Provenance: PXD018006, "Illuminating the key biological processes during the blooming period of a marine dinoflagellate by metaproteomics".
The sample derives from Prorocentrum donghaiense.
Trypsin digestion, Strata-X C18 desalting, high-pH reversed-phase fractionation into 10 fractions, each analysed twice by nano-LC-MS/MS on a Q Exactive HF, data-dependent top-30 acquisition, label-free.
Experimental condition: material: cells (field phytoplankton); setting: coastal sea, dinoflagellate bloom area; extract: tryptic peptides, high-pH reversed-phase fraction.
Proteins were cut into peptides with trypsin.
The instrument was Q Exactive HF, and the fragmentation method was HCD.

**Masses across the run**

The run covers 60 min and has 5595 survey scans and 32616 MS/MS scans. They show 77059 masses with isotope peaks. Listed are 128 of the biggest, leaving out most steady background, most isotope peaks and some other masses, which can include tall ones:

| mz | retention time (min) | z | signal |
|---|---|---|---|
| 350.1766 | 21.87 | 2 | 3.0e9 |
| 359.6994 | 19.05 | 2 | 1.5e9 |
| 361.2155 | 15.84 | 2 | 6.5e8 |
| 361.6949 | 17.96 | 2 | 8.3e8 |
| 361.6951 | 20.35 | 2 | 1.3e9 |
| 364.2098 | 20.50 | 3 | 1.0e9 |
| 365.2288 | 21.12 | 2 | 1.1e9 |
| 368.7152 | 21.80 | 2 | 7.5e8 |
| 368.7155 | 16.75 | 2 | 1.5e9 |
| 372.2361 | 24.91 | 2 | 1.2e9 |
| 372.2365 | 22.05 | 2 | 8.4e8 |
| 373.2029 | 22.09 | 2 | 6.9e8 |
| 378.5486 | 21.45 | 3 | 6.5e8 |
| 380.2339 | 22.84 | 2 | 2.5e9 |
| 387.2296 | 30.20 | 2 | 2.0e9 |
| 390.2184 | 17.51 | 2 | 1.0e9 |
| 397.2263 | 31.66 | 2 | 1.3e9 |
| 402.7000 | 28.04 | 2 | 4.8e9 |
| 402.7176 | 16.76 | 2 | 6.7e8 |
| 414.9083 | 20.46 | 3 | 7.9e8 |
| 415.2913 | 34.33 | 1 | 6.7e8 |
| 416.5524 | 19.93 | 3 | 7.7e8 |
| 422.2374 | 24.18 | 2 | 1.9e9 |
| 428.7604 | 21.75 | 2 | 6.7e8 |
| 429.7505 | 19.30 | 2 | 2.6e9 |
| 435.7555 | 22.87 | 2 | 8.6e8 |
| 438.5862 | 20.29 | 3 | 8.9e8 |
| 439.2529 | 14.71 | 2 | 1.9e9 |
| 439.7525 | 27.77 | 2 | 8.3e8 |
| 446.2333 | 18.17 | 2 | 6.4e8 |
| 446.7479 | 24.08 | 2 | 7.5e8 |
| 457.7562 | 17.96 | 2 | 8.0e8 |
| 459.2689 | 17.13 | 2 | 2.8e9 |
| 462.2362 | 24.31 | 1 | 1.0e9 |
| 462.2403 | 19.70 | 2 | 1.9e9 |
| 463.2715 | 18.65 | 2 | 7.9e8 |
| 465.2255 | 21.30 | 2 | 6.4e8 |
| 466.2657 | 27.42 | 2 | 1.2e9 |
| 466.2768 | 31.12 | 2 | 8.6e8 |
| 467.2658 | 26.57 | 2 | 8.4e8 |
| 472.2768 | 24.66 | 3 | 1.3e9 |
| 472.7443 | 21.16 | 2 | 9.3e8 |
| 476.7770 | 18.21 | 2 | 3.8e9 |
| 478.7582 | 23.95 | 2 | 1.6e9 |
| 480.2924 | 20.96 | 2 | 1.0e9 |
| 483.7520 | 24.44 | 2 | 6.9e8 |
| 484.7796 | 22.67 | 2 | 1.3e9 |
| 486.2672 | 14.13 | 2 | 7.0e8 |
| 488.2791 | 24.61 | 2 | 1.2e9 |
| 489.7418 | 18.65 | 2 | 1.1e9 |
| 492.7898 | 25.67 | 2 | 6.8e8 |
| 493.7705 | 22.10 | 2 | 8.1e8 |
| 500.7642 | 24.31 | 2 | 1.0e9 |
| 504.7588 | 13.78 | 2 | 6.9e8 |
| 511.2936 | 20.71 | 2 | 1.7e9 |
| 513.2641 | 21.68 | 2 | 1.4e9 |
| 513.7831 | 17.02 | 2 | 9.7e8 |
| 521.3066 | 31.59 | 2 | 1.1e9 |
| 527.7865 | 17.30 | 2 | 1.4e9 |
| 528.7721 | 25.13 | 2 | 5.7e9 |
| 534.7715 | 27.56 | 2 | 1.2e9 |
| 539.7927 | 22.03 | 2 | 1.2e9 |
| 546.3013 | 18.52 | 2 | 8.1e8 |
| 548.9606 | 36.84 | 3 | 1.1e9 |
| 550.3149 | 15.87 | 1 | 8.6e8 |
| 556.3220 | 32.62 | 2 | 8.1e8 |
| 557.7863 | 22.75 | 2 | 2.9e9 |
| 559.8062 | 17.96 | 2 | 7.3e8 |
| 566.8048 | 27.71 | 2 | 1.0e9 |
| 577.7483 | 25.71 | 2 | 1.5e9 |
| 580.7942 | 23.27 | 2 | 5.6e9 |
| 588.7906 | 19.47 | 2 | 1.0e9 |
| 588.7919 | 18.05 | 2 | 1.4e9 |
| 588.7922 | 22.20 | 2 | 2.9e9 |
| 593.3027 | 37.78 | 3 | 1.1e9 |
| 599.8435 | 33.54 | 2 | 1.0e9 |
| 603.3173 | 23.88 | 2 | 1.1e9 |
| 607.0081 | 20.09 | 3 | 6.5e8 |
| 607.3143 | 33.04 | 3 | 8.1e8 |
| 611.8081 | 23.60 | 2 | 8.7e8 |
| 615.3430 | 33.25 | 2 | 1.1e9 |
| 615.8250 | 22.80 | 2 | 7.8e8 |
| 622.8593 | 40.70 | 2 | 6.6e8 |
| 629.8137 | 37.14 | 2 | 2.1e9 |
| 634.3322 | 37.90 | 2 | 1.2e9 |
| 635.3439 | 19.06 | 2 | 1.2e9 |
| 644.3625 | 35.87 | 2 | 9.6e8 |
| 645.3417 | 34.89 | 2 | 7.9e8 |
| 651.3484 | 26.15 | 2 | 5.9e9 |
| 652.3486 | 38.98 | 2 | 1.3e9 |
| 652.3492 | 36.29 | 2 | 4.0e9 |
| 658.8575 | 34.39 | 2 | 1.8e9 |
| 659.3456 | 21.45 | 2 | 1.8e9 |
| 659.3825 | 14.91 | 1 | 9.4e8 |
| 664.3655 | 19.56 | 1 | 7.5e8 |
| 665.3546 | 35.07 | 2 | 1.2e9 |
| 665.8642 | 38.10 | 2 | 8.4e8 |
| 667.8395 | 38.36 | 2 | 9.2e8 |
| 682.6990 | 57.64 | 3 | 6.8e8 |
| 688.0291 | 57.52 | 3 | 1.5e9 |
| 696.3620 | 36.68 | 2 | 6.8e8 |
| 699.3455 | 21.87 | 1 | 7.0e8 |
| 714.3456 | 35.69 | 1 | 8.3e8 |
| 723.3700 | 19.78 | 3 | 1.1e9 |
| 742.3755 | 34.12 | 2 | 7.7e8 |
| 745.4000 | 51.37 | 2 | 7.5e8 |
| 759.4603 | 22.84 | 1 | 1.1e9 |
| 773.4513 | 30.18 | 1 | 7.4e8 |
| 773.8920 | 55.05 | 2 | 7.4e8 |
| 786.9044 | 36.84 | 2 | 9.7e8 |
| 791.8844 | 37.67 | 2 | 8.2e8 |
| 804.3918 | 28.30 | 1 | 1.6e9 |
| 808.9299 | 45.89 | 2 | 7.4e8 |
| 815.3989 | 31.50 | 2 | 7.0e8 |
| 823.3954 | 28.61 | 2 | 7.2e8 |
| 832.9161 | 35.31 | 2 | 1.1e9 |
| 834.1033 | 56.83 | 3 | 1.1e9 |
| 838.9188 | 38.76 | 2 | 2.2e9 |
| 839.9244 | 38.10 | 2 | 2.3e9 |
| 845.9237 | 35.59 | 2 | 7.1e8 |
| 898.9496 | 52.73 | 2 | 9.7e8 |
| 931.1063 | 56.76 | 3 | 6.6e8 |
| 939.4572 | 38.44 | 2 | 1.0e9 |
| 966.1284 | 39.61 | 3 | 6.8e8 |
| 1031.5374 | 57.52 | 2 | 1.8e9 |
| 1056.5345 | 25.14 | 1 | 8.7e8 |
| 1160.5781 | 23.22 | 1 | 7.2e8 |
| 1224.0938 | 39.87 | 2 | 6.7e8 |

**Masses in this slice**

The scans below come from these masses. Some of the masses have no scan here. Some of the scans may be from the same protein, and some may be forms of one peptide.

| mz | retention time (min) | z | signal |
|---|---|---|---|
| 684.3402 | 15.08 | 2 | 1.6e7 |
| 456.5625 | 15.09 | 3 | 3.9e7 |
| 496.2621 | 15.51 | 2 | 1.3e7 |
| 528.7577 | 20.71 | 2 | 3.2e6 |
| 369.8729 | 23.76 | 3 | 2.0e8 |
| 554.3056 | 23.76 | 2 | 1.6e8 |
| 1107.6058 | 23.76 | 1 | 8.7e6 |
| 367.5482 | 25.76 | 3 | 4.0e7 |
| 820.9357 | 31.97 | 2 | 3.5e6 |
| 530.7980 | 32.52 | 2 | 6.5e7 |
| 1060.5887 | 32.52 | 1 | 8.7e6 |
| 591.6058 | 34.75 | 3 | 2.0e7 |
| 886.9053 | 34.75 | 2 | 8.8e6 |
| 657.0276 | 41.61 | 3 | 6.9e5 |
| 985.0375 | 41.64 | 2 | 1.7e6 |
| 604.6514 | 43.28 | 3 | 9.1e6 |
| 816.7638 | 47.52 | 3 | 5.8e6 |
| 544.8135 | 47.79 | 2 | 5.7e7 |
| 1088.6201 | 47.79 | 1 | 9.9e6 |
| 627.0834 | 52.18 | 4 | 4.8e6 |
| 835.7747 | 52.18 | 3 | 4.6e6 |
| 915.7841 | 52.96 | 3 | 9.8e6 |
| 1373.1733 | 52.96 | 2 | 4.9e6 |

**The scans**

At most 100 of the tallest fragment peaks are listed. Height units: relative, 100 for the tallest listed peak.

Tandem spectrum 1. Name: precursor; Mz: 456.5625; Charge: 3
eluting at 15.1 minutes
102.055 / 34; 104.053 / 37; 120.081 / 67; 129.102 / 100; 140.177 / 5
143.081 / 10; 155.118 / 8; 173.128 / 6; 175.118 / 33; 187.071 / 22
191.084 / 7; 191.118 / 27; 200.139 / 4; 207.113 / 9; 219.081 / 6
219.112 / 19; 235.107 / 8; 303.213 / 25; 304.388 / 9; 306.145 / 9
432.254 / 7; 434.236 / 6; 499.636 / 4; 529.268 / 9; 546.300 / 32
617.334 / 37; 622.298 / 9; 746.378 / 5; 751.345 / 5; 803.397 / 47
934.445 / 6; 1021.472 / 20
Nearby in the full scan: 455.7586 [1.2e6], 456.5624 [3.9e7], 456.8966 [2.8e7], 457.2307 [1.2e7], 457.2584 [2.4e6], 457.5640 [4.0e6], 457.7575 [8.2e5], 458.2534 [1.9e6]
Candidate: KAFSMGEANEKR, probability 0.99
Source protein: DUF1015 domain-containing protein (PCOR1329_LOCUS25043, A0ABN9S343, Prorocentrum cordatum)
Fragment ions:
m/z 120.081: imm F
m/z 803.397: y(7)
m/z 104.053: imm M
m/z 617.334: y(5)
m/z 102.055: imm E
m/z 175.118: y(1)
m/z 546.300: y(4)
m/z 191.118: internal-AF-CO
m/z 303.213: y(2)
m/z 187.071: internal-GE
m/z 1021.472: y(9)
m/z 219.112: internal-AF
m/z 306.145: internal-AFS
m/z 207.113: internal-FS-CO
m/z 622.298: b(6)
m/z 529.268: y(4)-NH3
m/z 235.107: internal-FS
m/z 432.254: y(3)
m/z 191.084: internal-SM-CO
m/z 219.081: internal-SM
m/z 934.445: y(8)
m/z 434.236: b(4)
m/z 746.378: y(6)
m/z 751.345: b(7)
m/z 200.139: b(2)

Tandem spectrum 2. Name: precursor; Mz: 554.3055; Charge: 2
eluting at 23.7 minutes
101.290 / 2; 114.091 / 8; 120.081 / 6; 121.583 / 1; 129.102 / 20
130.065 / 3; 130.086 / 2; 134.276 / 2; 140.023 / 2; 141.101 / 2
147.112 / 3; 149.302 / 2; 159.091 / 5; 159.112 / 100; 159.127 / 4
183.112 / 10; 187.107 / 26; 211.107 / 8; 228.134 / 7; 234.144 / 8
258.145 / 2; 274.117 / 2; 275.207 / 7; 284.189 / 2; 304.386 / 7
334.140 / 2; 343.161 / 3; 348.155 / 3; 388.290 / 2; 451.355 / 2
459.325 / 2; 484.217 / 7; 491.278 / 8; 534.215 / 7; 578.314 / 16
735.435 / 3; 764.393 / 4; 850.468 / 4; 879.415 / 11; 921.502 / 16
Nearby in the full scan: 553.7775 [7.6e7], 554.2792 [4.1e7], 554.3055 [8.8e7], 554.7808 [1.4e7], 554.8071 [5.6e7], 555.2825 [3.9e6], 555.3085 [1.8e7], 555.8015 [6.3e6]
Candidate: SVADFEALKK, probability 0.99
Source protein: Uncharacterized protein (PCOR1329_LOCUS1615, A0ABN9PJ86, Prorocentrum cordatum)
Fragment ions:
m/z 159.112: a(2)
m/z 187.107: b(2)
m/z 129.102: y(1)-H2O
m/z 921.502: y(8)
m/z 275.207: y(2)
m/z 120.081: imm F
m/z 850.468: y(7)
m/z 147.112: y(1)
m/z 735.435: y(6)
m/z 348.155: internal-FEA
m/z 459.325: y(4)
m/z 334.140: internal-ADF
m/z 388.290: y(3)
m/z 130.086: y(1)-NH3
m/z 258.145: b(3)
Probably mixed in: LNDWSGSISK, charge 2, m/z 553.78; its peaks: b(2) 228.134, y(2) 234.144, b(3) 343.161, y(5) 491.278, y(6) 578.314, y(7) 764.393, y(8) 879.415

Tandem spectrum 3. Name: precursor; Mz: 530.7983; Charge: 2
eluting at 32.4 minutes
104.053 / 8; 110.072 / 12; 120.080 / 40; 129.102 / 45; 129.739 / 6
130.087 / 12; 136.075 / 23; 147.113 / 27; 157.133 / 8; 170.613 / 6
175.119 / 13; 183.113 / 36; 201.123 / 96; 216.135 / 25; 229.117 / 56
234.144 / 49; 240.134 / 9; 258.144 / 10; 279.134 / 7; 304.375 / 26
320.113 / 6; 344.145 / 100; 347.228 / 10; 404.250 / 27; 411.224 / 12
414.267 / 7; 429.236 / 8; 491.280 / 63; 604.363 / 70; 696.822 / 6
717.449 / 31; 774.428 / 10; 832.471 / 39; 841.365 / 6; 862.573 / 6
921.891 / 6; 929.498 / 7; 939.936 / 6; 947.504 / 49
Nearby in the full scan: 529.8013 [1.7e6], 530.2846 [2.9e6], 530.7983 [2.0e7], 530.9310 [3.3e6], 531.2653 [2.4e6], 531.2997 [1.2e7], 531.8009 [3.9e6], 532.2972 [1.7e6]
Candidate: IDDIISGISK, probability 0.99
Source protein: T-complex protein 1 subunit gamma (PCOR1329_LOCUS36525, A0ABN9T8B0, Prorocentrum cordatum)
Fragment ions:
m/z 344.145: b(3)
m/z 201.123: a(2)
m/z 604.363: y(6)
m/z 491.280: y(5)
m/z 229.117: b(2)
m/z 234.144: y(2)
m/z 947.504: y(9)
m/z 129.102: y(1)-H2O
m/z 832.471: y(8)
m/z 717.449: y(7)
m/z 147.113: y(1)
m/z 404.250: y(4)
m/z 216.135: y(2)-H2O
m/z 130.087: y(1)-NH3
m/z 258.144: internal-ISG
m/z 347.228: y(3)
m/z 240.134: internal-ISG-H2O
m/z 429.236: internal-DIIS
m/z 929.498: y(9)-H2O

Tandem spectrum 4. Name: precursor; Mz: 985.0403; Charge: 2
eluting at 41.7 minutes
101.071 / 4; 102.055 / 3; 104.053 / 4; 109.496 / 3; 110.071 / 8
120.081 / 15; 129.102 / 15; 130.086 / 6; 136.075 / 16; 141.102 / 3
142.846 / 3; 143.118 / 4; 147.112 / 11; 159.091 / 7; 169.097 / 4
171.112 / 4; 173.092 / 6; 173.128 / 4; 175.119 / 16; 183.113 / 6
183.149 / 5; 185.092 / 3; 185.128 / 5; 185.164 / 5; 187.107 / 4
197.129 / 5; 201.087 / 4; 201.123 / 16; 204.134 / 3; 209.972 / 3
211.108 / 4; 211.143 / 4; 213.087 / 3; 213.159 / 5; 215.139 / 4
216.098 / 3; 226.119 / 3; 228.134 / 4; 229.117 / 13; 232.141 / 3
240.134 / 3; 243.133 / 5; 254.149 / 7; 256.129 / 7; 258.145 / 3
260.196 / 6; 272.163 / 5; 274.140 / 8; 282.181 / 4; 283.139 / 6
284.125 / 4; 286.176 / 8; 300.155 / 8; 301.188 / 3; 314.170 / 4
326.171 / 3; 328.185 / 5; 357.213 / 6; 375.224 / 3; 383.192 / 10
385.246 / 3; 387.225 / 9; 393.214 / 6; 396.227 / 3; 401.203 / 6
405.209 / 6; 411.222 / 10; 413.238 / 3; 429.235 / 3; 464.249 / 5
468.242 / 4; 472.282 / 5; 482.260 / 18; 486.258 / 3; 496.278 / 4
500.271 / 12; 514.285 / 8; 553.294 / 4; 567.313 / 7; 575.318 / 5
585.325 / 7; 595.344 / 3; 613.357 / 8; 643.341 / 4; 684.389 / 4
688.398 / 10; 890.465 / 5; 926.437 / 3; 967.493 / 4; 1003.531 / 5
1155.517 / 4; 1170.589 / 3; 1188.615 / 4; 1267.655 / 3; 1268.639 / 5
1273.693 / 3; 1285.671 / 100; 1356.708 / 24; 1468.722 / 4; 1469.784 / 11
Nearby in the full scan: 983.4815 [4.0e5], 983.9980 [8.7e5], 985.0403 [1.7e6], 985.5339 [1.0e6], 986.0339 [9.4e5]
Candidate: EVVTALAPGQLSDIAVSE[+14.0157]R, probability 0.85
Source protein: Peptidylprolyl isomerase (PCOR1329_LOCUS50204, A0ABN9UR93, Prorocentrum cordatum)
Fragment ions:
m/z 1285.671: y(12)
m/z 1356.708: y(13)
m/z 482.260: b(5)-H2O
m/z 175.119: y(1)
m/z 201.123: a(2)
m/z 229.117: b(2)
m/z 500.271: b(5)
m/z 1469.784: y(14)
m/z 688.398: y(6)
m/z 411.222: b(4)-H2O
m/z 613.357: b(6)
m/z 286.176: internal-TAL
m/z 300.155: internal-DIA
m/z 254.149: internal-VTA-H2O
m/z 173.092: internal-TA
m/z 405.209: y(3)
m/z 357.213: internal-TALA
m/z 283.139: internal-PGQ
m/z 401.203: internal-AVSE[+14.0157]
m/z 272.163: internal-VTA
m/z 185.128: internal-AL
m/z 1268.639: y(12)-NH3
m/z 575.318: y(5)
m/z 1003.531: y(9)
m/z 328.185: b(3)
m/z 890.465: y(8)
m/z 101.071: imm Q
m/z 1188.615: y(11)
m/z 643.341: y(12)++
m/z 169.097: internal-AP
m/z 143.118: internal-AV-CO
m/z 171.112: internal-AV
m/z 684.389: b(7)
m/z 282.181: internal-LAP
m/z 187.107: internal-VS
m/z 211.108: b(2)-H2O
m/z 595.344: b(6)-H2O
m/z 226.119: internal-APG
m/z 429.235: b(4)
m/z 258.145: internal-AVS
m/z 102.055: a(1)
m/z 240.134: internal-AVS-H2O
m/z 385.246: internal-VTAL
m/z 396.227: internal-PGQL
m/z 1267.655: y(12)-H2O
m/z 486.258: y(4)-H2O
m/z 141.102: internal-AP-CO

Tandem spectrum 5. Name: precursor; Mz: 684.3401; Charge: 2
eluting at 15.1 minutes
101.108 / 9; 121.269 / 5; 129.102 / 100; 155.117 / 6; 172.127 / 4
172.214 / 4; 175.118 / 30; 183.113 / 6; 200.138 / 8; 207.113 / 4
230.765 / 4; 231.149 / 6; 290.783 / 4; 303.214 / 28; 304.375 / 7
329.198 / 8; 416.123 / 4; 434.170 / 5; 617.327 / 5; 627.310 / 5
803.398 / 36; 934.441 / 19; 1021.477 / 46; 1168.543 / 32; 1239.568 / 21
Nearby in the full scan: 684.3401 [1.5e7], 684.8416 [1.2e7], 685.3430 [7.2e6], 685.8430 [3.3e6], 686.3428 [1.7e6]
Same neutral mass as scan 1, at another charge and at about the same time. The peaks in common include that scan's b(2), y(1), y(2), y(5), y(7), y(8) and y(9).
Candidate: KAFSMGEANEKR, probability 0.99
Source protein: DUF1015 domain-containing protein (PCOR1329_LOCUS25043, A0ABN9S343, Prorocentrum cordatum)
Fragment ions:
m/z 1021.477: y(9)
m/z 803.398: y(7)
m/z 1168.543: y(10)
m/z 175.118: y(1)
m/z 303.214: y(2)
m/z 1239.568: y(11)
m/z 934.441: y(8)
m/z 101.108: a(1)
m/z 329.198: b(3)-H2O
m/z 200.138: b(2)
m/z 183.113: b(2)-NH3
m/z 617.327: y(5)

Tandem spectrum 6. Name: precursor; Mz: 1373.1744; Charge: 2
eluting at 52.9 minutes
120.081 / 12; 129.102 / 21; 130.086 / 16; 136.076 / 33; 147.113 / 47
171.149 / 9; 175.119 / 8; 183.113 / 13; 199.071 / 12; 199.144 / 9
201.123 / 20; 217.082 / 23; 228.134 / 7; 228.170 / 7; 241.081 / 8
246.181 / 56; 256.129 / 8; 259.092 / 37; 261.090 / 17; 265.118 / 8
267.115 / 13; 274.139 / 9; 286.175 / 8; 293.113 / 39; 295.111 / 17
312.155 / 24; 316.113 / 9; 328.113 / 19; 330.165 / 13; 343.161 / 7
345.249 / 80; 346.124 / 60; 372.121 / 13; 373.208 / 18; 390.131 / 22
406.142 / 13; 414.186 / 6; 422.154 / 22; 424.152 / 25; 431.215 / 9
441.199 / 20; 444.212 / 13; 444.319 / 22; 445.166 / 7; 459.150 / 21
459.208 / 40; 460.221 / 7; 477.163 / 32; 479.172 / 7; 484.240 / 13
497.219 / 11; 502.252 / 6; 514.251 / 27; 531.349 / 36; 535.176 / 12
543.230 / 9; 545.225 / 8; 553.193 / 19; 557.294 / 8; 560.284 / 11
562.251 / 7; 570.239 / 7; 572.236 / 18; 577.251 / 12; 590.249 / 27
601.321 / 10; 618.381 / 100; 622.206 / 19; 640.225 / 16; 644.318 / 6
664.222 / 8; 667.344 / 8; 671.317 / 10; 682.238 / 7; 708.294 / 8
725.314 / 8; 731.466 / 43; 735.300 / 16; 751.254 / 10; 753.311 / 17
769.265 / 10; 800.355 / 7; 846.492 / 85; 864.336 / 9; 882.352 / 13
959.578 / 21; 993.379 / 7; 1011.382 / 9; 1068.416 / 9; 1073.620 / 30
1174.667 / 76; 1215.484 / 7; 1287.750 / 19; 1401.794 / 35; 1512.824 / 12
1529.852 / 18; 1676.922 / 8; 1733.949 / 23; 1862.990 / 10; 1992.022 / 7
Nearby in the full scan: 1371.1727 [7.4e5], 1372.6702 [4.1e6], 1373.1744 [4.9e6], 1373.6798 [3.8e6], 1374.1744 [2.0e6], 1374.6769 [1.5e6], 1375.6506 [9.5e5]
Candidate: LSEEMYEEGFQNITNIDISSVVVK isolated at M+1, probability 0.99
Source protein: Methyltransferase type 11 domain-containing protein (PCOR1329_LOCUS35508, A0ABN9T4M2, Prorocentrum cordatum)
Fragment ions:
m/z 618.381: y(6)
m/z 846.492: y(8)
m/z 345.249: y(3)
m/z 1174.667: y(11)
m/z 346.124: internal-SEE
m/z 246.181: y(2)
m/z 147.113: y(1)
m/z 731.466: y(7)
m/z 459.208: b(4)
m/z 293.113: internal-YE
m/z 259.092: internal-EE
m/z 531.349: y(5)
m/z 1401.794: y(13)
m/z 136.076: imm Y
m/z 477.163: internal-SEEM
m/z 1073.620: y(10)
m/z 590.249: b(5)
m/z 424.152: internal-EMY
m/z 312.155: b(3)-H2O
m/z 217.082: internal-SE
m/z 1733.949: y(16)
m/z 444.319: y(4)
m/z 422.154: internal-YEE
m/z 390.131: internal-EEM
m/z 959.578: y(9)
m/z 129.102: y(1)-H2O
m/z 441.199: b(4)-H2O
m/z 201.123: b(2)
m/z 1287.750: y(12)
m/z 328.113: internal-SEE-H2O
m/z 553.193: internal-EEMY
m/z 1529.852: y(14)
m/z 373.208: internal-SSVV
m/z 572.236: b(5)-H2O
m/z 295.111: internal-MY
m/z 261.090: internal-EM
m/z 753.311: b(6)
m/z 130.086: y(1)-NH3
m/z 735.300: b(6)-H2O
m/z 372.121: internal-EEM-H2O
m/z 882.352: b(7)
m/z 444.212: internal-TNID
m/z 330.165: b(3)
m/z 406.142: internal-EMY-H2O
m/z 267.115: internal-MY-CO
m/z 183.113: b(2)-H2O
m/z 199.071: internal-SE-H2O
m/z 120.081: imm F
m/z 1512.824: y(14)-NH3
m/z 1862.990: y(17)
m/z 431.215: a(4)
m/z 864.336: b(7)-H2O
m/z 316.113: internal-EEG
m/z 171.149: internal-VV-CO
m/z 1068.416: b(9)
m/z 274.139: internal-SSV
m/z 199.144: internal-VV
m/z 1676.922: y(15)
m/z 256.129: internal-SSV-H2O
m/z 241.081: internal-EE-H2O
m/z 725.314: a(6)
m/z 286.175: internal-SVV
m/z 265.118: internal-YE-CO
m/z 562.251: a(5)
m/z 228.134: internal-NI
m/z 228.170: y(2)-H2O
m/z 343.161: internal-NID
m/z 1992.022: y(18)
m/z 993.379: b(8)-H2O
m/z 1215.484: b(10)

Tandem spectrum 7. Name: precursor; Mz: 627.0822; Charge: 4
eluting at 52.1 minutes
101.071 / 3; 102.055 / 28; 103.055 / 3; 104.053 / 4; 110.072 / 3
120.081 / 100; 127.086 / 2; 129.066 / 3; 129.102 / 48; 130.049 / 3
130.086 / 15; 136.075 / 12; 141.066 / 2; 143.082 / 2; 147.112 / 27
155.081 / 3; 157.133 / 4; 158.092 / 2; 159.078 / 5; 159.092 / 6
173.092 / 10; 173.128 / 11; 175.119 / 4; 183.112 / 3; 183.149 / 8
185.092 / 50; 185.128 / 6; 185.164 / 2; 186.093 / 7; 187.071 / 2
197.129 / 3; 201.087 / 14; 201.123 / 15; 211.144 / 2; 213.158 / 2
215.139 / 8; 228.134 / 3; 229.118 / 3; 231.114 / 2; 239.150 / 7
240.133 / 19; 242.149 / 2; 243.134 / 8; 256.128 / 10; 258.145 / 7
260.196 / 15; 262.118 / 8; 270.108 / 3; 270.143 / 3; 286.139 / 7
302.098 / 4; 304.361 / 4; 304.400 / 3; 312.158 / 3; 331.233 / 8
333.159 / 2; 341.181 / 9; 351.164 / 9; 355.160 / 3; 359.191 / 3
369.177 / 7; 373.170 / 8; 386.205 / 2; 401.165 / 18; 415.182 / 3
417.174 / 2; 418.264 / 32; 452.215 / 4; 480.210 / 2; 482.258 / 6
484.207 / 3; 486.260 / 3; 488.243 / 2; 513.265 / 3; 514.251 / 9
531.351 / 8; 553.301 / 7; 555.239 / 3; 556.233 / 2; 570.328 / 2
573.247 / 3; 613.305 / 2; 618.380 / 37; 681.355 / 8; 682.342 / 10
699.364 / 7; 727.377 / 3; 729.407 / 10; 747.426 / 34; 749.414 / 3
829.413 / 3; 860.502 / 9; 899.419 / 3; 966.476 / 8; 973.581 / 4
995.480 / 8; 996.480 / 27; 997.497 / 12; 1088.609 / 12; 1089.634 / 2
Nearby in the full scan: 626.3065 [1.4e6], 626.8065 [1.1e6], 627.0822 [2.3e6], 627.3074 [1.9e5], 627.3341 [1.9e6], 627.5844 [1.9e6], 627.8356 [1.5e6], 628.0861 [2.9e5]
Candidate: QKELAEFNAEEKDLLESISALK, probability 0.99
Source protein: Uncharacterized protein (PCOR1329_LOCUS69053, A0ABN9WSE5, Prorocentrum cordatum)
Fragment ions:
m/z 120.081: b(2)-H2O++
m/z 185.092: b(3)-NH3++
m/z 129.102: y(1)-H2O
m/z 618.380: y(6)
m/z 747.426: y(7)
m/z 418.264: y(4)
m/z 102.055: imm E
m/z 147.112: y(1)
m/z 240.133: b(2)-NH3
m/z 260.196: y(2)
m/z 130.086: y(1)-NH3
m/z 201.123: y(4)-NH3++
m/z 201.087: internal-AE
m/z 1088.609: y(10)
m/z 173.092: internal-AE-CO
m/z 682.342: b(6)-NH3
m/z 729.407: y(7)-H2O
m/z 860.502: y(8)
m/z 341.181: b(6)-H2O++
m/z 531.351: y(5)
m/z 373.170: internal-EKD
m/z 681.355: b(6)-H2O
m/z 331.233: y(3)
m/z 243.134: internal-EL
m/z 215.139: internal-EL-CO
m/z 262.118: internal-FN
m/z 258.145: internal-KE
m/z 369.177: b(3)-NH3
m/z 553.301: b(5)-NH3
m/z 699.364: b(6)
m/z 239.150: b(2)-H2O
m/z 482.258: b(4)-NH3
m/z 185.128: internal-LA
m/z 159.078: internal-SA
m/z 157.133: internal-LA-CO
m/z 973.581: y(9)
m/z 229.118: internal-DL
m/z 355.160: internal-EKD-H2O
m/z 359.191: internal-SISA
m/z 101.071: a(1)
m/z 829.413: b(7)-NH3
m/z 570.328: b(5)
m/z 386.205: b(3)
m/z 141.066: internal-SA-H2O

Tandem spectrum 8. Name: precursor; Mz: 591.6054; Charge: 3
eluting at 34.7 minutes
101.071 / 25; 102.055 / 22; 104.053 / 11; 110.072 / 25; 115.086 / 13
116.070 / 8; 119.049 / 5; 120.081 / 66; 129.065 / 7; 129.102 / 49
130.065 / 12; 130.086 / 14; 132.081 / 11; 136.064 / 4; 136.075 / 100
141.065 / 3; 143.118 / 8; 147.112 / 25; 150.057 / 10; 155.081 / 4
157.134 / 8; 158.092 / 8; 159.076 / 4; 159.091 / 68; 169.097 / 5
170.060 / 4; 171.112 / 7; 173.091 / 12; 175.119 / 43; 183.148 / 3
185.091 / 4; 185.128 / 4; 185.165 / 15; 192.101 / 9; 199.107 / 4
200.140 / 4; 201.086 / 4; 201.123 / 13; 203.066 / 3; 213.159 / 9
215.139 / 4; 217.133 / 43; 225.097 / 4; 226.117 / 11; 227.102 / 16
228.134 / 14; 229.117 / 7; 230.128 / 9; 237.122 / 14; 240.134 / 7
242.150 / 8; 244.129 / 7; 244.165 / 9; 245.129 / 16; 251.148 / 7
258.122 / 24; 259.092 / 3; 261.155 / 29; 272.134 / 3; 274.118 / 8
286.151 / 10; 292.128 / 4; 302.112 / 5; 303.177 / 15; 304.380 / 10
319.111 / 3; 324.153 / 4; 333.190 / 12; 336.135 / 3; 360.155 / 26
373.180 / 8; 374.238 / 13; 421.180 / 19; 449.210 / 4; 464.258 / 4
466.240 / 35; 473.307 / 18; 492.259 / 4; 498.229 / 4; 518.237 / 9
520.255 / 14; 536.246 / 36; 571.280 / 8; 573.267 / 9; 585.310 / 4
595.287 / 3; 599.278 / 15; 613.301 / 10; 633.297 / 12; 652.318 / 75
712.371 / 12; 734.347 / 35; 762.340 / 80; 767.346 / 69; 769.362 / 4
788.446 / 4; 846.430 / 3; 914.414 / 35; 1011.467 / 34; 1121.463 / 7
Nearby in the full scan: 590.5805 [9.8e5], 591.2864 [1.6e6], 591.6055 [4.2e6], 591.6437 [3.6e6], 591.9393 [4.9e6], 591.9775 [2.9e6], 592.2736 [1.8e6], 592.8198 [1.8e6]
Candidate: YTRDPEPFDWYQR, probability 0.99
Source protein: Methyltransferase type 11 domain-containing protein (PCOR1329_LOCUS35508, A0ABN9T4M2, Prorocentrum cordatum)
Fragment ions:
m/z 136.075: imm Y
m/z 762.340: b(6)
m/z 652.318: y(4)
m/z 767.346: y(5)
m/z 159.091: imm W
m/z 120.081: imm F
m/z 175.119: y(1)
m/z 217.133: internal-PF-CO
m/z 536.246: b(4)
m/z 466.240: y(3)
m/z 914.414: y(6)
m/z 734.347: a(6)
m/z 1011.467: y(7)
m/z 360.155: internal-PFD
m/z 101.071: imm Q
m/z 102.055: imm E
m/z 227.102: internal-PE
m/z 245.129: internal-PF
m/z 303.177: y(2)
m/z 237.122: a(2)
m/z 633.297: b(5)
m/z 286.151: y(2)-NH3
m/z 518.237: b(4)-H2O
m/z 158.092: y(1)-NH3
m/z 274.118: internal-DW-CO
m/z 373.180: internal-TRD
m/z 302.112: internal-DW
m/z 199.107: internal-PE-CO
m/z 498.229: internal-RDPE
m/z 292.128: internal-YQ
m/z 324.153: internal-PEP
m/z 449.210: y(3)-NH3
m/z 272.134: internal-RD

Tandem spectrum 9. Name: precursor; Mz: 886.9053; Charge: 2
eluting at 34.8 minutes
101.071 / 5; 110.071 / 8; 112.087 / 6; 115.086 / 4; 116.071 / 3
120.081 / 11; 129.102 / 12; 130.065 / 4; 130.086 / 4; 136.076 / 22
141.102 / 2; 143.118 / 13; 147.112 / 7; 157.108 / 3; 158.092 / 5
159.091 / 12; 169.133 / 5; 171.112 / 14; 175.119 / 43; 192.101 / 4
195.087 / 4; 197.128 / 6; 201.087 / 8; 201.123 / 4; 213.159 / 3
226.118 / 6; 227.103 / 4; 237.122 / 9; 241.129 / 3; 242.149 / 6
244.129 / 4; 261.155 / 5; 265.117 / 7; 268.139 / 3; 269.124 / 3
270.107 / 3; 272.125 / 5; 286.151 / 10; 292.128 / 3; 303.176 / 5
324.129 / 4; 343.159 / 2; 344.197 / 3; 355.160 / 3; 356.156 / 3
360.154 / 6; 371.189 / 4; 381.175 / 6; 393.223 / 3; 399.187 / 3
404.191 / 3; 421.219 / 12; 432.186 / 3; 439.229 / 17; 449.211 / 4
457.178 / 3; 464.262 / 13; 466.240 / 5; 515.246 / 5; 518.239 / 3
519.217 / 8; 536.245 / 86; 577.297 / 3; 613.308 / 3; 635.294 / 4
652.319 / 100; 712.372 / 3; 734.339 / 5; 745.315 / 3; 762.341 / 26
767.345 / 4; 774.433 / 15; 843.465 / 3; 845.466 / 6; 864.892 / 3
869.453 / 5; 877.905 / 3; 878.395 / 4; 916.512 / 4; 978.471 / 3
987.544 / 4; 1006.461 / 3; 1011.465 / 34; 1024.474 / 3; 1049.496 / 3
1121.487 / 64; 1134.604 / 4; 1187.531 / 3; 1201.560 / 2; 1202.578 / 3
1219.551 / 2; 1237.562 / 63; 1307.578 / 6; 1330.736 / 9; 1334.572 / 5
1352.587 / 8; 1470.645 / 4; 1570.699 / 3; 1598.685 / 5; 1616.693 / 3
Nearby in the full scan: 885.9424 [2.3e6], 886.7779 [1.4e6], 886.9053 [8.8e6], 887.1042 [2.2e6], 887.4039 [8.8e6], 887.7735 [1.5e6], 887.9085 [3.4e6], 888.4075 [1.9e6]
Same neutral mass as scan 8, at another charge and at about the same time. Shared peaks include scan 8's b(4), b(6), y(1), y(2), y(3), y(4), y(5) and y(7).
Candidate: YTRDPEPFDWYQR, probability 0.99
Source protein: Methyltransferase type 11 domain-containing protein (PCOR1329_LOCUS35508, A0ABN9T4M2, Prorocentrum cordatum)
Fragment ions:
m/z 652.319: y(4)
m/z 536.245: b(4)
m/z 1121.487: b(9)
m/z 1237.562: y(9)
m/z 175.119: y(1)
m/z 1011.465: y(7)
m/z 762.341: b(6)
m/z 136.076: imm Y
m/z 421.219: b(3)
m/z 159.091: imm W
m/z 120.081: imm F
m/z 286.151: y(2)-NH3
m/z 237.122: a(2)
m/z 519.217: b(4)-NH3
m/z 1352.587: y(10)
m/z 265.117: b(2)
m/z 112.087: imm R-NH3
m/z 360.154: internal-PFD
m/z 1307.578: b(10)
m/z 1598.685: b(12)
m/z 466.240: y(3)
m/z 158.092: y(1)-NH3
m/z 1334.572: y(10)-H2O
m/z 101.071: imm Q
m/z 303.176: y(2)
m/z 767.345: y(5)
m/z 878.395: precursor-NH3++
m/z 449.211: y(3)-NH3
m/z 635.294: y(4)-NH3
m/z 227.103: internal-PE
m/z 404.191: b(3)-NH3
m/z 292.128: internal-YQ
m/z 745.315: b(6)-NH3
m/z 1006.461: b(8)
m/z 877.905: precursor-H2O++
m/z 518.239: b(4)-H2O
m/z 1570.699: a(12)
m/z 157.108: y(1)-H2O
m/z 393.223: a(3)
m/z 978.471: a(8)
m/z 1219.551: y(9)-H2O

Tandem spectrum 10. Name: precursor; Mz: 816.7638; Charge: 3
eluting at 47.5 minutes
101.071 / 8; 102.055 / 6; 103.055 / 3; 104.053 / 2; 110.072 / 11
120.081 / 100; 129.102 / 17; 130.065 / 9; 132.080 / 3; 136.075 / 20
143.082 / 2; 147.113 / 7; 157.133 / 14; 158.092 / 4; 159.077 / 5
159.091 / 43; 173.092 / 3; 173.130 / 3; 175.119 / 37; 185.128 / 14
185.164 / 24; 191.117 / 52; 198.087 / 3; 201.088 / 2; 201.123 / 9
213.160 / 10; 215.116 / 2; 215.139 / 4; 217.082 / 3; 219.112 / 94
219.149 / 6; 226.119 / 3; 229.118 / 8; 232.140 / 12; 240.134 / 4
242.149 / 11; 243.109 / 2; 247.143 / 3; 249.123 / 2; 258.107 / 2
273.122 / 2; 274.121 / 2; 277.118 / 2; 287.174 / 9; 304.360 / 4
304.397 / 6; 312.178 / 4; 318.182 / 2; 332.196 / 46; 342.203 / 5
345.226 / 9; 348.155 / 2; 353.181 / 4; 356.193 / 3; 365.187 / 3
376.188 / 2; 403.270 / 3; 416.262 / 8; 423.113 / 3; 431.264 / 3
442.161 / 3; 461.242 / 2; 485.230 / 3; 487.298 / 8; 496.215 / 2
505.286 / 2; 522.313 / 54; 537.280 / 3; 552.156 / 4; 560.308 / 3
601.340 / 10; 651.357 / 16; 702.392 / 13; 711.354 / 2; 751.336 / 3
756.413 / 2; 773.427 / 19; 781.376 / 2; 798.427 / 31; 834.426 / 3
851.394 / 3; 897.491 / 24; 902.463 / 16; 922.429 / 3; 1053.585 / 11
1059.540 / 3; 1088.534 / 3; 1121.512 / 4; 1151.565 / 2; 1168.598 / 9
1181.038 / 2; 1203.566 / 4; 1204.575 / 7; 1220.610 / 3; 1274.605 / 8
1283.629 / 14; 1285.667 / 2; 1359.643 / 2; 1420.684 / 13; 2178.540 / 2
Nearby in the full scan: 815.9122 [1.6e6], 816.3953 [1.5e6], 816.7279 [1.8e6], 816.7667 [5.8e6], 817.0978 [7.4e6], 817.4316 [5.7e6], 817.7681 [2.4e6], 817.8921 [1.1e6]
Candidate: FALVELQNLHDDGVVFEPIHR, probability 0.99
Source protein: DUF1015 domain-containing protein (PCOR1329_LOCUS25043, A0ABN9S343, Prorocentrum cordatum)
Fragment ions:
m/z 120.081: imm F
m/z 219.112: b(2)
m/z 522.313: y(4)
m/z 191.117: a(2)
m/z 332.196: b(3)
m/z 175.119: y(1)
m/z 798.427: y(6)
m/z 897.491: y(7)
m/z 185.164: internal-LV-CO
m/z 651.357: y(5)
m/z 157.133: internal-AL-CO
m/z 1283.629: y(11)
m/z 185.128: internal-AL
m/z 1420.684: y(12)
m/z 1053.585: y(9)
m/z 110.072: imm H
m/z 242.149: internal-LQ
m/z 213.160: internal-LV
m/z 1168.598: y(10)
m/z 201.123: internal-VE-CO
m/z 101.071: imm Q
m/z 229.118: internal-VE
m/z 102.055: imm E
m/z 219.149: internal-VF-CO
m/z 342.203: internal-LVE
m/z 312.178: y(2)
m/z 158.092: y(1)-NH3
m/z 431.264: b(4)
m/z 560.308: b(5)
m/z 247.143: internal-VF
m/z 403.270: a(4)
m/z 356.193: internal-LQN
m/z 249.123: internal-FE-CO
m/z 376.188: internal-VFE
m/z 277.118: internal-FE
m/z 505.286: y(4)-NH3
m/z 243.109: internal-QN

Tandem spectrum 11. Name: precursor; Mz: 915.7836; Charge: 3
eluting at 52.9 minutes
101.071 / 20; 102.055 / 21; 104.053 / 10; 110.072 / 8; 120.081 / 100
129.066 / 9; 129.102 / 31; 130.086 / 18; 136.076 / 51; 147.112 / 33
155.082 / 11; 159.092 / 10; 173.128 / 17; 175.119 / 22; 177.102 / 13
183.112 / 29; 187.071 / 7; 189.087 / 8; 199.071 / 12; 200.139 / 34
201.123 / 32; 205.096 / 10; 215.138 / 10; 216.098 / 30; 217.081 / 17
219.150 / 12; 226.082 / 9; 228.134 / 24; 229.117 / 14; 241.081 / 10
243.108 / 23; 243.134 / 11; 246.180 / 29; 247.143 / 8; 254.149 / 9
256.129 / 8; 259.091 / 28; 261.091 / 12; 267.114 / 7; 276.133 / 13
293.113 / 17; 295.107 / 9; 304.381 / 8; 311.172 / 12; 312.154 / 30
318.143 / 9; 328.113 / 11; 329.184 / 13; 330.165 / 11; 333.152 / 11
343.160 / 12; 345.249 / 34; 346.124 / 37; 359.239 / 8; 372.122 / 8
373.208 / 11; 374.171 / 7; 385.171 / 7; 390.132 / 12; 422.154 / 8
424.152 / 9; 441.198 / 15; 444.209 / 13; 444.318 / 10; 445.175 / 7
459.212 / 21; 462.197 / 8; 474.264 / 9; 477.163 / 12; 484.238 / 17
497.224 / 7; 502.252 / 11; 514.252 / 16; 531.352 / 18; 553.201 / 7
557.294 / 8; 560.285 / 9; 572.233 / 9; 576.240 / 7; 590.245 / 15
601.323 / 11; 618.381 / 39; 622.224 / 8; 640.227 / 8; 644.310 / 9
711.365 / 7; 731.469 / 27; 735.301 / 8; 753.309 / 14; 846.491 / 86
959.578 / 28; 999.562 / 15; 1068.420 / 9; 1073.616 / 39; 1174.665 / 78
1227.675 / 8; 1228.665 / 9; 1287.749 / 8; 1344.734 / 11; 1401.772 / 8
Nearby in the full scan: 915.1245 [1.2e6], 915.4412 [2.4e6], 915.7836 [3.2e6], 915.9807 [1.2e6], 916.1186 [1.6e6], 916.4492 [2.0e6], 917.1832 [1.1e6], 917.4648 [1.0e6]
Candidate: LSEEMYEEGFQNITNIDISSVVVK isolated at M+1, probability 0.98
Source protein: Methyltransferase type 11 domain-containing protein (PCOR1329_LOCUS35508, A0ABN9T4M2, Prorocentrum cordatum)
Fragment ions:
m/z 120.081: imm F
m/z 846.491: y(8)
m/z 1174.665: y(11)
m/z 136.076: imm Y
m/z 1073.616: y(10)
m/z 618.381: y(6)
m/z 346.124: internal-SEE
m/z 345.249: y(3)
m/z 200.139: internal-NI-CO
m/z 147.112: y(1)
m/z 201.123: b(2)
m/z 129.102: y(1)-H2O
m/z 216.098: internal-TN
m/z 312.154: b(3)-H2O
m/z 246.180: y(2)
m/z 183.112: b(2)-H2O
m/z 259.091: internal-EE
m/z 959.578: y(9)
m/z 731.469: y(7)
m/z 228.134: internal-NI
m/z 243.108: internal-QN
m/z 102.055: imm E
m/z 459.212: b(4)
m/z 101.071: imm Q
m/z 130.086: y(1)-NH3
m/z 531.352: y(5)
m/z 293.113: internal-YE
m/z 217.081: internal-SE
m/z 173.128: y(3)++
m/z 590.245: b(5)
m/z 441.198: b(4)-H2O
m/z 229.117: internal-ID
m/z 753.309: b(6)
m/z 444.209: internal-TNID
m/z 276.133: internal-FQ
m/z 329.184: internal-NIT
m/z 177.102: internal-GF-CO
m/z 390.132: internal-EEM
m/z 199.071: internal-SE-H2O
m/z 311.172: internal-NIT-H2O
m/z 477.163: internal-SEEM
m/z 343.160: internal-NID
m/z 261.091: internal-EM
m/z 330.165: b(3)
m/z 373.208: internal-SSVV
m/z 328.113: internal-SEE-H2O
m/z 444.318: y(4)
m/z 205.096: internal-GF
m/z 215.138: internal-IT
m/z 104.053: imm M
m/z 241.081: internal-EE-H2O
m/z 424.152: internal-EMY
m/z 572.233: b(5)-H2O
m/z 1068.420: b(9)
m/z 372.122: internal-EEM-H2O
m/z 462.197: internal-EGFQ
m/z 735.301: b(6)-H2O
m/z 422.154: internal-YEE
m/z 1287.749: y(12)
m/z 189.087: internal-SE-CO
m/z 187.071: internal-EG

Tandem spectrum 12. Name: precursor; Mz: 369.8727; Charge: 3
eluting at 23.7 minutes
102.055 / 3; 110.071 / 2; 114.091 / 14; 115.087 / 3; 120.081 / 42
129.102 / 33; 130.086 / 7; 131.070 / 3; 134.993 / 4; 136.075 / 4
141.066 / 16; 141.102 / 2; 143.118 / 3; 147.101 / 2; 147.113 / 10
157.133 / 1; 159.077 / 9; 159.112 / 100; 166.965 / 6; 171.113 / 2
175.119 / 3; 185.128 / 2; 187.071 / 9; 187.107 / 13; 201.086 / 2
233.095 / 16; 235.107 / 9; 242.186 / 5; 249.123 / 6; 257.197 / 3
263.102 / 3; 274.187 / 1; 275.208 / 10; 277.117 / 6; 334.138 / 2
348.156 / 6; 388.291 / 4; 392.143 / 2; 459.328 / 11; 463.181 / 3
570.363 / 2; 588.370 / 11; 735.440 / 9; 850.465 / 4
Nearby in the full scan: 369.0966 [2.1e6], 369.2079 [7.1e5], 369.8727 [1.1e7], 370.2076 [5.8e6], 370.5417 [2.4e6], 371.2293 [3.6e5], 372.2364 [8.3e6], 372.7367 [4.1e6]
Same neutral mass as scan 2, in a different charge state and at about the same time. The peaks in common include scan 2's b(2), y(1), y(2), y(3), y(4), y(6) and y(7).
Candidate: SVADFEALKK, probability 0.99
Source protein: Uncharacterized protein (PCOR1329_LOCUS1615, A0ABN9PJ86, Prorocentrum cordatum)
Fragment ions:
m/z 159.112: a(2)
m/z 120.081: imm F
m/z 129.102: y(1)-H2O
m/z 187.107: b(2)
m/z 459.328: y(4)
m/z 588.370: y(5)
m/z 147.113: y(1)
m/z 275.208: y(2)
m/z 235.107: internal-DF-CO
m/z 735.440: y(6)
m/z 159.077: internal-AD-CO
m/z 187.071: internal-AD
m/z 130.086: y(1)-NH3
m/z 348.156: internal-FEA
m/z 277.117: internal-FE
m/z 249.123: internal-FE-CO
m/z 242.186: internal-LK
m/z 850.465: y(7)
m/z 388.291: y(3)
m/z 463.181: internal-ADFE
m/z 102.055: imm E
m/z 143.118: internal-VA-CO
m/z 263.102: internal-DF
m/z 257.197: y(2)-H2O
m/z 570.363: y(5)-H2O
m/z 201.086: internal-EA
m/z 171.113: internal-VA
m/z 392.143: internal-DFE
m/z 334.138: internal-ADF
m/z 185.128: internal-AL
m/z 157.133: internal-AL-CO

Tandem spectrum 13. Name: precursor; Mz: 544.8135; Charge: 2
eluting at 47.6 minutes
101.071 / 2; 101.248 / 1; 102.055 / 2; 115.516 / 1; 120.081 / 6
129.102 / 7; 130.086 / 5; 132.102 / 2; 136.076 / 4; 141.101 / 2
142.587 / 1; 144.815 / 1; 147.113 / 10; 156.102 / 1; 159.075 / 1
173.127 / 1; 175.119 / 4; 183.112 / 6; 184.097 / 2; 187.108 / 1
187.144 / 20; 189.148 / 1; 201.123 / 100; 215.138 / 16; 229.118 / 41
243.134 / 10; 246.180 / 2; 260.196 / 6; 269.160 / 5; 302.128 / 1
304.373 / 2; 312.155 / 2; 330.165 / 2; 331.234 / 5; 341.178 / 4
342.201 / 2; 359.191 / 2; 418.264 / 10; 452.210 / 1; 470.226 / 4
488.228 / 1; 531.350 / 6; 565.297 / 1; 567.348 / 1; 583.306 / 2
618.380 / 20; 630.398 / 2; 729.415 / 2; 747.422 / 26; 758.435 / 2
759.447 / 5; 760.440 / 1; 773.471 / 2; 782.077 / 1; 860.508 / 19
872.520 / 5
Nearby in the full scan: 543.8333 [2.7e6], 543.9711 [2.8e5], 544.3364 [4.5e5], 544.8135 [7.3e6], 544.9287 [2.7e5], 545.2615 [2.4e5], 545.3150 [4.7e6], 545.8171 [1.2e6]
Compared with scan 7, the neutral mass is about 1416.69 Da lighter. Recurring here: that scan's y(1), y(2), y(3), y(4), y(5), y(6), y(7) and y(8).
Candidate: DLLESISALK, probability 0.99
Source protein: Uncharacterized protein (PCOR1329_LOCUS69053, A0ABN9WSE5, Prorocentrum cordatum)
Fragment ions:
m/z 201.123: a(2)
m/z 229.118: b(2)
m/z 747.422: y(7)
m/z 618.380: y(6)
m/z 860.508: y(8)
m/z 215.138: internal-LE-CO
m/z 147.113: y(1)
m/z 243.134: internal-LE
m/z 418.264: y(4)
m/z 129.102: y(1)-H2O
m/z 260.196: y(2)
m/z 531.350: y(5)
m/z 130.086: y(1)-NH3
m/z 331.234: y(3)
m/z 342.201: b(3)
m/z 102.055: imm E
m/z 729.415: y(7)-H2O
m/z 312.155: internal-LES-H2O
m/z 330.165: internal-LES
m/z 359.191: internal-SISA
m/z 159.075: internal-SA

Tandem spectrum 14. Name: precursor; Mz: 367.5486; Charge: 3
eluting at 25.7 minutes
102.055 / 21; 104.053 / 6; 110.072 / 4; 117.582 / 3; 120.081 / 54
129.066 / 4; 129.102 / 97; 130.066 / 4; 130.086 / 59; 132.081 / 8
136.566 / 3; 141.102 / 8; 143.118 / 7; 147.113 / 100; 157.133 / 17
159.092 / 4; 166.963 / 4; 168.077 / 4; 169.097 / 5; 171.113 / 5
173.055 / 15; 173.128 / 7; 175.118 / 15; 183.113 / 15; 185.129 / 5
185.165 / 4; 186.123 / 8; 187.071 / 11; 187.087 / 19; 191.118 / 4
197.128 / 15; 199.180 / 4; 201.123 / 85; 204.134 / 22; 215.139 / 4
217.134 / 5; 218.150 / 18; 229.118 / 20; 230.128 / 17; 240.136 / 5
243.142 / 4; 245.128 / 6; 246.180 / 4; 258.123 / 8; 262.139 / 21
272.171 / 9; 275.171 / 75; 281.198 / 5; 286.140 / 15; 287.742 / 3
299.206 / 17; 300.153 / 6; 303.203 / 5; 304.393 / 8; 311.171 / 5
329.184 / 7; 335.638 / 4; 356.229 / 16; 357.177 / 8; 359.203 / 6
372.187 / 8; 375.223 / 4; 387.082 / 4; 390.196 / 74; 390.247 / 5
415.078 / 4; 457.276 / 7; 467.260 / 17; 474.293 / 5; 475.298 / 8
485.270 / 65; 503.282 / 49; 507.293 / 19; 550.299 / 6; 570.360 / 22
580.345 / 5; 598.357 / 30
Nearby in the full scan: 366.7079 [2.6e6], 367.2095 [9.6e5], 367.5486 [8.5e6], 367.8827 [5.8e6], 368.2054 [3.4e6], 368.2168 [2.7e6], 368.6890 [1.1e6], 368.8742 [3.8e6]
Candidate: KGIGEILDGAK, probability 0.99
Source protein: Ribosomal protein (PCOR1329_LOCUS46328, A0ABN9W6N7, Prorocentrum cordatum)
Fragment ions:
m/z 147.113: y(1)
m/z 129.102: y(1)-H2O
m/z 201.123: y(2)-NH3
m/z 275.171: y(3)
m/z 390.196: y(4)
m/z 485.270: b(5)
m/z 130.086: y(1)-NH3
m/z 503.282: y(5)
m/z 598.357: b(6)
m/z 570.360: a(6)
m/z 102.055: imm E
m/z 229.118: internal-LD
m/z 187.087: y(4)-NH3++
m/z 218.150: y(2)
m/z 299.206: b(3)
m/z 467.260: b(5)-H2O
m/z 356.229: b(4)
m/z 286.140: internal-LDG
m/z 173.055: internal-DG
m/z 187.071: internal-GE
m/z 186.123: b(2)
m/z 357.177: internal-GIGE
m/z 372.187: y(4)-H2O
m/z 141.102: b(3)-H2O++
m/z 457.276: a(5)
m/z 143.118: internal-GI-CO
m/z 300.153: internal-IGE
m/z 580.345: b(6)-H2O
m/z 281.198: b(3)-H2O
m/z 169.097: b(2)-NH3
m/z 171.113: internal-GI
m/z 129.066: internal-GA
m/z 243.142: b(5)++

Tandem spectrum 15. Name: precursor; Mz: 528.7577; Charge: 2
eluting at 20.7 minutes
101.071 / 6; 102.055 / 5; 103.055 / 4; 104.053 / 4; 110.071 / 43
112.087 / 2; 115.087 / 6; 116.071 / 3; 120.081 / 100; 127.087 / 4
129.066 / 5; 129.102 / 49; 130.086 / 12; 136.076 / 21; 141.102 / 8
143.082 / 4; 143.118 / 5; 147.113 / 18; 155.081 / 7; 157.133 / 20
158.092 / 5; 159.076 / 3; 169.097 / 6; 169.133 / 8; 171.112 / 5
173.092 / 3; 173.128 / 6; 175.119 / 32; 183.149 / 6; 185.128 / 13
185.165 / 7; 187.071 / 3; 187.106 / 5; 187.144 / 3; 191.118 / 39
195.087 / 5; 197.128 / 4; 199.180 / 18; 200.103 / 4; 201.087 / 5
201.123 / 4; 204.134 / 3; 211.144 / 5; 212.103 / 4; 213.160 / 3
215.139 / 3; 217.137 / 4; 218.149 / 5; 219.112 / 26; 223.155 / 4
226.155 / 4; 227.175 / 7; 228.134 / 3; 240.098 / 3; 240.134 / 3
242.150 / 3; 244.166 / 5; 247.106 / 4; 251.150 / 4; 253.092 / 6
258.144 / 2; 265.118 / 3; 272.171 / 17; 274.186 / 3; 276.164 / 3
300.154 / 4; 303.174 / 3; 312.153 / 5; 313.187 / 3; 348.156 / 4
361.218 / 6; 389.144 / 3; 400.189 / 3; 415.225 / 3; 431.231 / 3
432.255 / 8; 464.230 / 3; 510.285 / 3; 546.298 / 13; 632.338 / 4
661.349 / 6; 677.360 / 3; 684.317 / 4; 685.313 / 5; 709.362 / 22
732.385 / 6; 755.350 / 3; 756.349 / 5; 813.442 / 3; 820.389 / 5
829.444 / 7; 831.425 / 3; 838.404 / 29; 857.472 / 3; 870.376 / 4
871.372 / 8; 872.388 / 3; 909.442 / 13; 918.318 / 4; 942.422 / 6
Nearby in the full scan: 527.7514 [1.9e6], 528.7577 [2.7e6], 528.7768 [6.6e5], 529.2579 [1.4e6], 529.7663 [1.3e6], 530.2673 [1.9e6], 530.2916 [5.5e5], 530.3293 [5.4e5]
Candidate: FAEYNASVR, probability 0.99
Source protein: RING-type domain-containing protein (PCOR1329_LOCUS46333, A0ABN9U945, Prorocentrum cordatum)
Fragment ions:
m/z 120.081: imm F
m/z 191.118: a(2)
m/z 175.119: y(1)
m/z 838.404: y(7)
m/z 219.112: b(2)
m/z 709.362: y(6)
m/z 136.076: imm Y
m/z 546.298: y(5)
m/z 909.442: y(8)
m/z 432.255: y(4)
m/z 361.218: y(3)
m/z 158.092: y(1)-NH3
m/z 102.055: imm E
m/z 820.389: y(7)-H2O
m/z 348.156: b(3)
m/z 240.134: internal-ASV-H2O
m/z 274.186: y(2)
m/z 415.225: y(4)-NH3
m/z 258.144: internal-ASV
m/z 112.087: imm R-NH3

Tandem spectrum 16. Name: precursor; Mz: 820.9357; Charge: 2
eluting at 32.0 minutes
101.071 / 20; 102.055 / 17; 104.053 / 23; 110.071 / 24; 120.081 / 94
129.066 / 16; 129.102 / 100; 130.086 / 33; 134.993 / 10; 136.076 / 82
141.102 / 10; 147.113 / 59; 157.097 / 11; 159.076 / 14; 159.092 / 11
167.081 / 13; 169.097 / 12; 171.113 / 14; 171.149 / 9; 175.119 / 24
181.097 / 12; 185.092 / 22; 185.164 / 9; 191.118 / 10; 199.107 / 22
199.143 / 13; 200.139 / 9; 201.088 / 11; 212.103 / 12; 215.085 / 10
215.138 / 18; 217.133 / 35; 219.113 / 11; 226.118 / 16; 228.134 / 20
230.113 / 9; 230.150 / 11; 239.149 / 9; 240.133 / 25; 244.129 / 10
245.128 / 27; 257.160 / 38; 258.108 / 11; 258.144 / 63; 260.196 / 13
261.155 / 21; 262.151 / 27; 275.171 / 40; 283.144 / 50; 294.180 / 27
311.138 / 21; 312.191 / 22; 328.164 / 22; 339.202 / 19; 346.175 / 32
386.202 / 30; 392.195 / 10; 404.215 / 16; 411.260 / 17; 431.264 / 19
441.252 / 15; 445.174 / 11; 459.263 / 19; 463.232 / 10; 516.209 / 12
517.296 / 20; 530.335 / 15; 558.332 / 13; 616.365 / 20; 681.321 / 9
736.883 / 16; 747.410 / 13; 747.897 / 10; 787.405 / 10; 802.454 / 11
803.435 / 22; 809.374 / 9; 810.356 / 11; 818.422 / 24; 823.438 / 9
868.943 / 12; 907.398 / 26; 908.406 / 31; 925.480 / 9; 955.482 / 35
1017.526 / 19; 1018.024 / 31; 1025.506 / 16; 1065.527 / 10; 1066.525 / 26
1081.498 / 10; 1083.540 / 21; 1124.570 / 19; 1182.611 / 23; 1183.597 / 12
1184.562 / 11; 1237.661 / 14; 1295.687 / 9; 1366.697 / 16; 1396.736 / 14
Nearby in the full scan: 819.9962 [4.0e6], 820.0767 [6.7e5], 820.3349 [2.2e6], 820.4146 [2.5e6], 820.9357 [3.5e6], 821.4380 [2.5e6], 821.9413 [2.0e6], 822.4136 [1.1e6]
Candidate: FPTLVQHTDVLENK, probability 0.99
Source protein: Ribosomal protein (PCOR1329_LOCUS46328, A0ABN9W6N7, Prorocentrum cordatum)
Fragment ions:
m/z 129.102: y(1)-H2O
m/z 120.081: imm F
m/z 147.113: y(1)
m/z 955.482: y(8)
m/z 217.133: a(2)
m/z 130.086: y(1)-NH3
m/z 346.175: b(3)
m/z 245.128: b(2)
m/z 294.180: internal-PTL-H2O
m/z 1066.525: y(9)-NH3
m/z 110.071: imm H
m/z 818.422: y(7)
m/z 1182.611: y(10)
m/z 312.191: internal-PTL
m/z 328.164: b(3)-H2O
m/z 1083.540: y(9)
m/z 261.155: y(2)
m/z 101.071: imm Q
m/z 431.264: a(4)
m/z 459.263: b(4)
m/z 411.260: internal-PTLV
m/z 102.055: imm E
m/z 530.335: a(5)
m/z 441.252: b(4)-H2O
m/z 1396.736: y(12)
m/z 558.332: b(5)
m/z 747.410: y(13)++
m/z 244.129: y(2)-NH3
m/z 1065.527: y(9)-H2O
m/z 1295.687: y(11)
m/z 823.438: b(7)

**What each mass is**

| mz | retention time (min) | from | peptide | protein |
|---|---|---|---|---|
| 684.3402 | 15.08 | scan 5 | KAFSMGEANEKR | DUF1015 domain-containing protein (A0ABN9S343) |
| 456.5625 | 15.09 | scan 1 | KAFSMGEANEKR | DUF1015 domain-containing protein (A0ABN9S343) |
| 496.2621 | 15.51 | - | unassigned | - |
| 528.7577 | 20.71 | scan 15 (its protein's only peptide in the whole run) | FAEYNASVR | RING-type domain-containing protein (A0ABN9U945) (rests on one peptide) |
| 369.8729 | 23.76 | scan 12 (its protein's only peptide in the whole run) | SVADFEALKK | Uncharacterized protein (A0ABN9PJ86) (rests on one peptide) |
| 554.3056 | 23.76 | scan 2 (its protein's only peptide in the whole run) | SVADFEALKK | Uncharacterized protein (A0ABN9PJ86) (rests on one peptide) |
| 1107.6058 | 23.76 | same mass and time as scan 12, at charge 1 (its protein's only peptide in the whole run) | SVADFEALKK | Uncharacterized protein (A0ABN9PJ86) (rests on one peptide) |
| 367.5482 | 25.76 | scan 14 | KGIGEILDGAK | Ribosomal protein (A0ABN9W6N7) |
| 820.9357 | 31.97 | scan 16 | FPTLVQHTDVLENK | Ribosomal protein (A0ABN9W6N7) |
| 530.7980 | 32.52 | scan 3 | IDDIISGISK | T-complex protein 1 subunit gamma (A0ABN9T8B0) |
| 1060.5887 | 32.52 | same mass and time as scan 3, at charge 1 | IDDIISGISK | T-complex protein 1 subunit gamma (A0ABN9T8B0) |
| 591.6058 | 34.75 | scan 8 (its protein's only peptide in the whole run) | YTRDPEPFDWYQR | Methyltransferase type 11 domain-containing protein (A0ABN9T4M2) (rests on one peptide) |
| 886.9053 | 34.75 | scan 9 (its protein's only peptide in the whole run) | YTRDPEPFDWYQR | Methyltransferase type 11 domain-containing protein (A0ABN9T4M2) (rests on one peptide) |
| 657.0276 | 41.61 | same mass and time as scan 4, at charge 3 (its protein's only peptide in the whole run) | EVVTALAPGQLSDIAVSE[+14.0157]R | Peptidylprolyl isomerase (A0ABN9UR93) (rests on one peptide) |
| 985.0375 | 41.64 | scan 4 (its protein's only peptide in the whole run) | EVVTALAPGQLSDIAVSE[+14.0157]R | Peptidylprolyl isomerase (A0ABN9UR93) (rests on one peptide) |
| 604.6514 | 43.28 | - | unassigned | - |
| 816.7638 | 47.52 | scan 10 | FALVELQNLHDDGVVFEPIHR | DUF1015 domain-containing protein (A0ABN9S343) |
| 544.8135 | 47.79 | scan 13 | DLLESISALK | Uncharacterized protein (A0ABN9WSE5) |
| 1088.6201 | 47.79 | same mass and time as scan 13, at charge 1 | DLLESISALK | Uncharacterized protein (A0ABN9WSE5) |
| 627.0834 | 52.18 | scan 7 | QKELAEFNAEEKDLLESISALK | Uncharacterized protein (A0ABN9WSE5) |
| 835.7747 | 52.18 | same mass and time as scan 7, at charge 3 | QKELAEFNAEEKDLLESISALK | Uncharacterized protein (A0ABN9WSE5) |
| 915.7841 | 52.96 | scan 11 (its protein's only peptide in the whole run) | LSEEMYEEGFQNITNIDISSVVVK isolated at M+1 | Methyltransferase type 11 domain-containing protein (A0ABN9T4M2) (rests on one peptide) |
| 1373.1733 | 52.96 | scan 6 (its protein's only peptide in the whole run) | LSEEMYEEGFQNITNIDISSVVVK isolated at M+1 | Methyltransferase type 11 domain-containing protein (A0ABN9T4M2) (rests on one peptide) |

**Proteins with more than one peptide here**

- Scans 1, 5 and 10: 2 peptides of DUF1015 domain-containing protein (PCOR1329_LOCUS25043, A0ABN9S343, Prorocentrum cordatum). These scans cover residues 284-304 and 421-432 of its 442 residues.
- Scans 6, 8, 9 and 11: 2 peptides of Methyltransferase type 11 domain-containing protein (PCOR1329_LOCUS35508, A0ABN9T4M2, Prorocentrum cordatum). These scans cover residues 14-26 and 54-77 of its 211 residues.
- Scans 7 and 13: 2 peptides of Uncharacterized protein (PCOR1329_LOCUS69053, A0ABN9WSE5, Prorocentrum cordatum). These scans cover residues 371-392 of its 568 residues.
- Scans 14 and 16: 2 peptides of Ribosomal protein (PCOR1329_LOCUS46328, A0ABN9W6N7, Prorocentrum cordatum). These scans cover residues 11-21 and 133-146 of its 217 residues.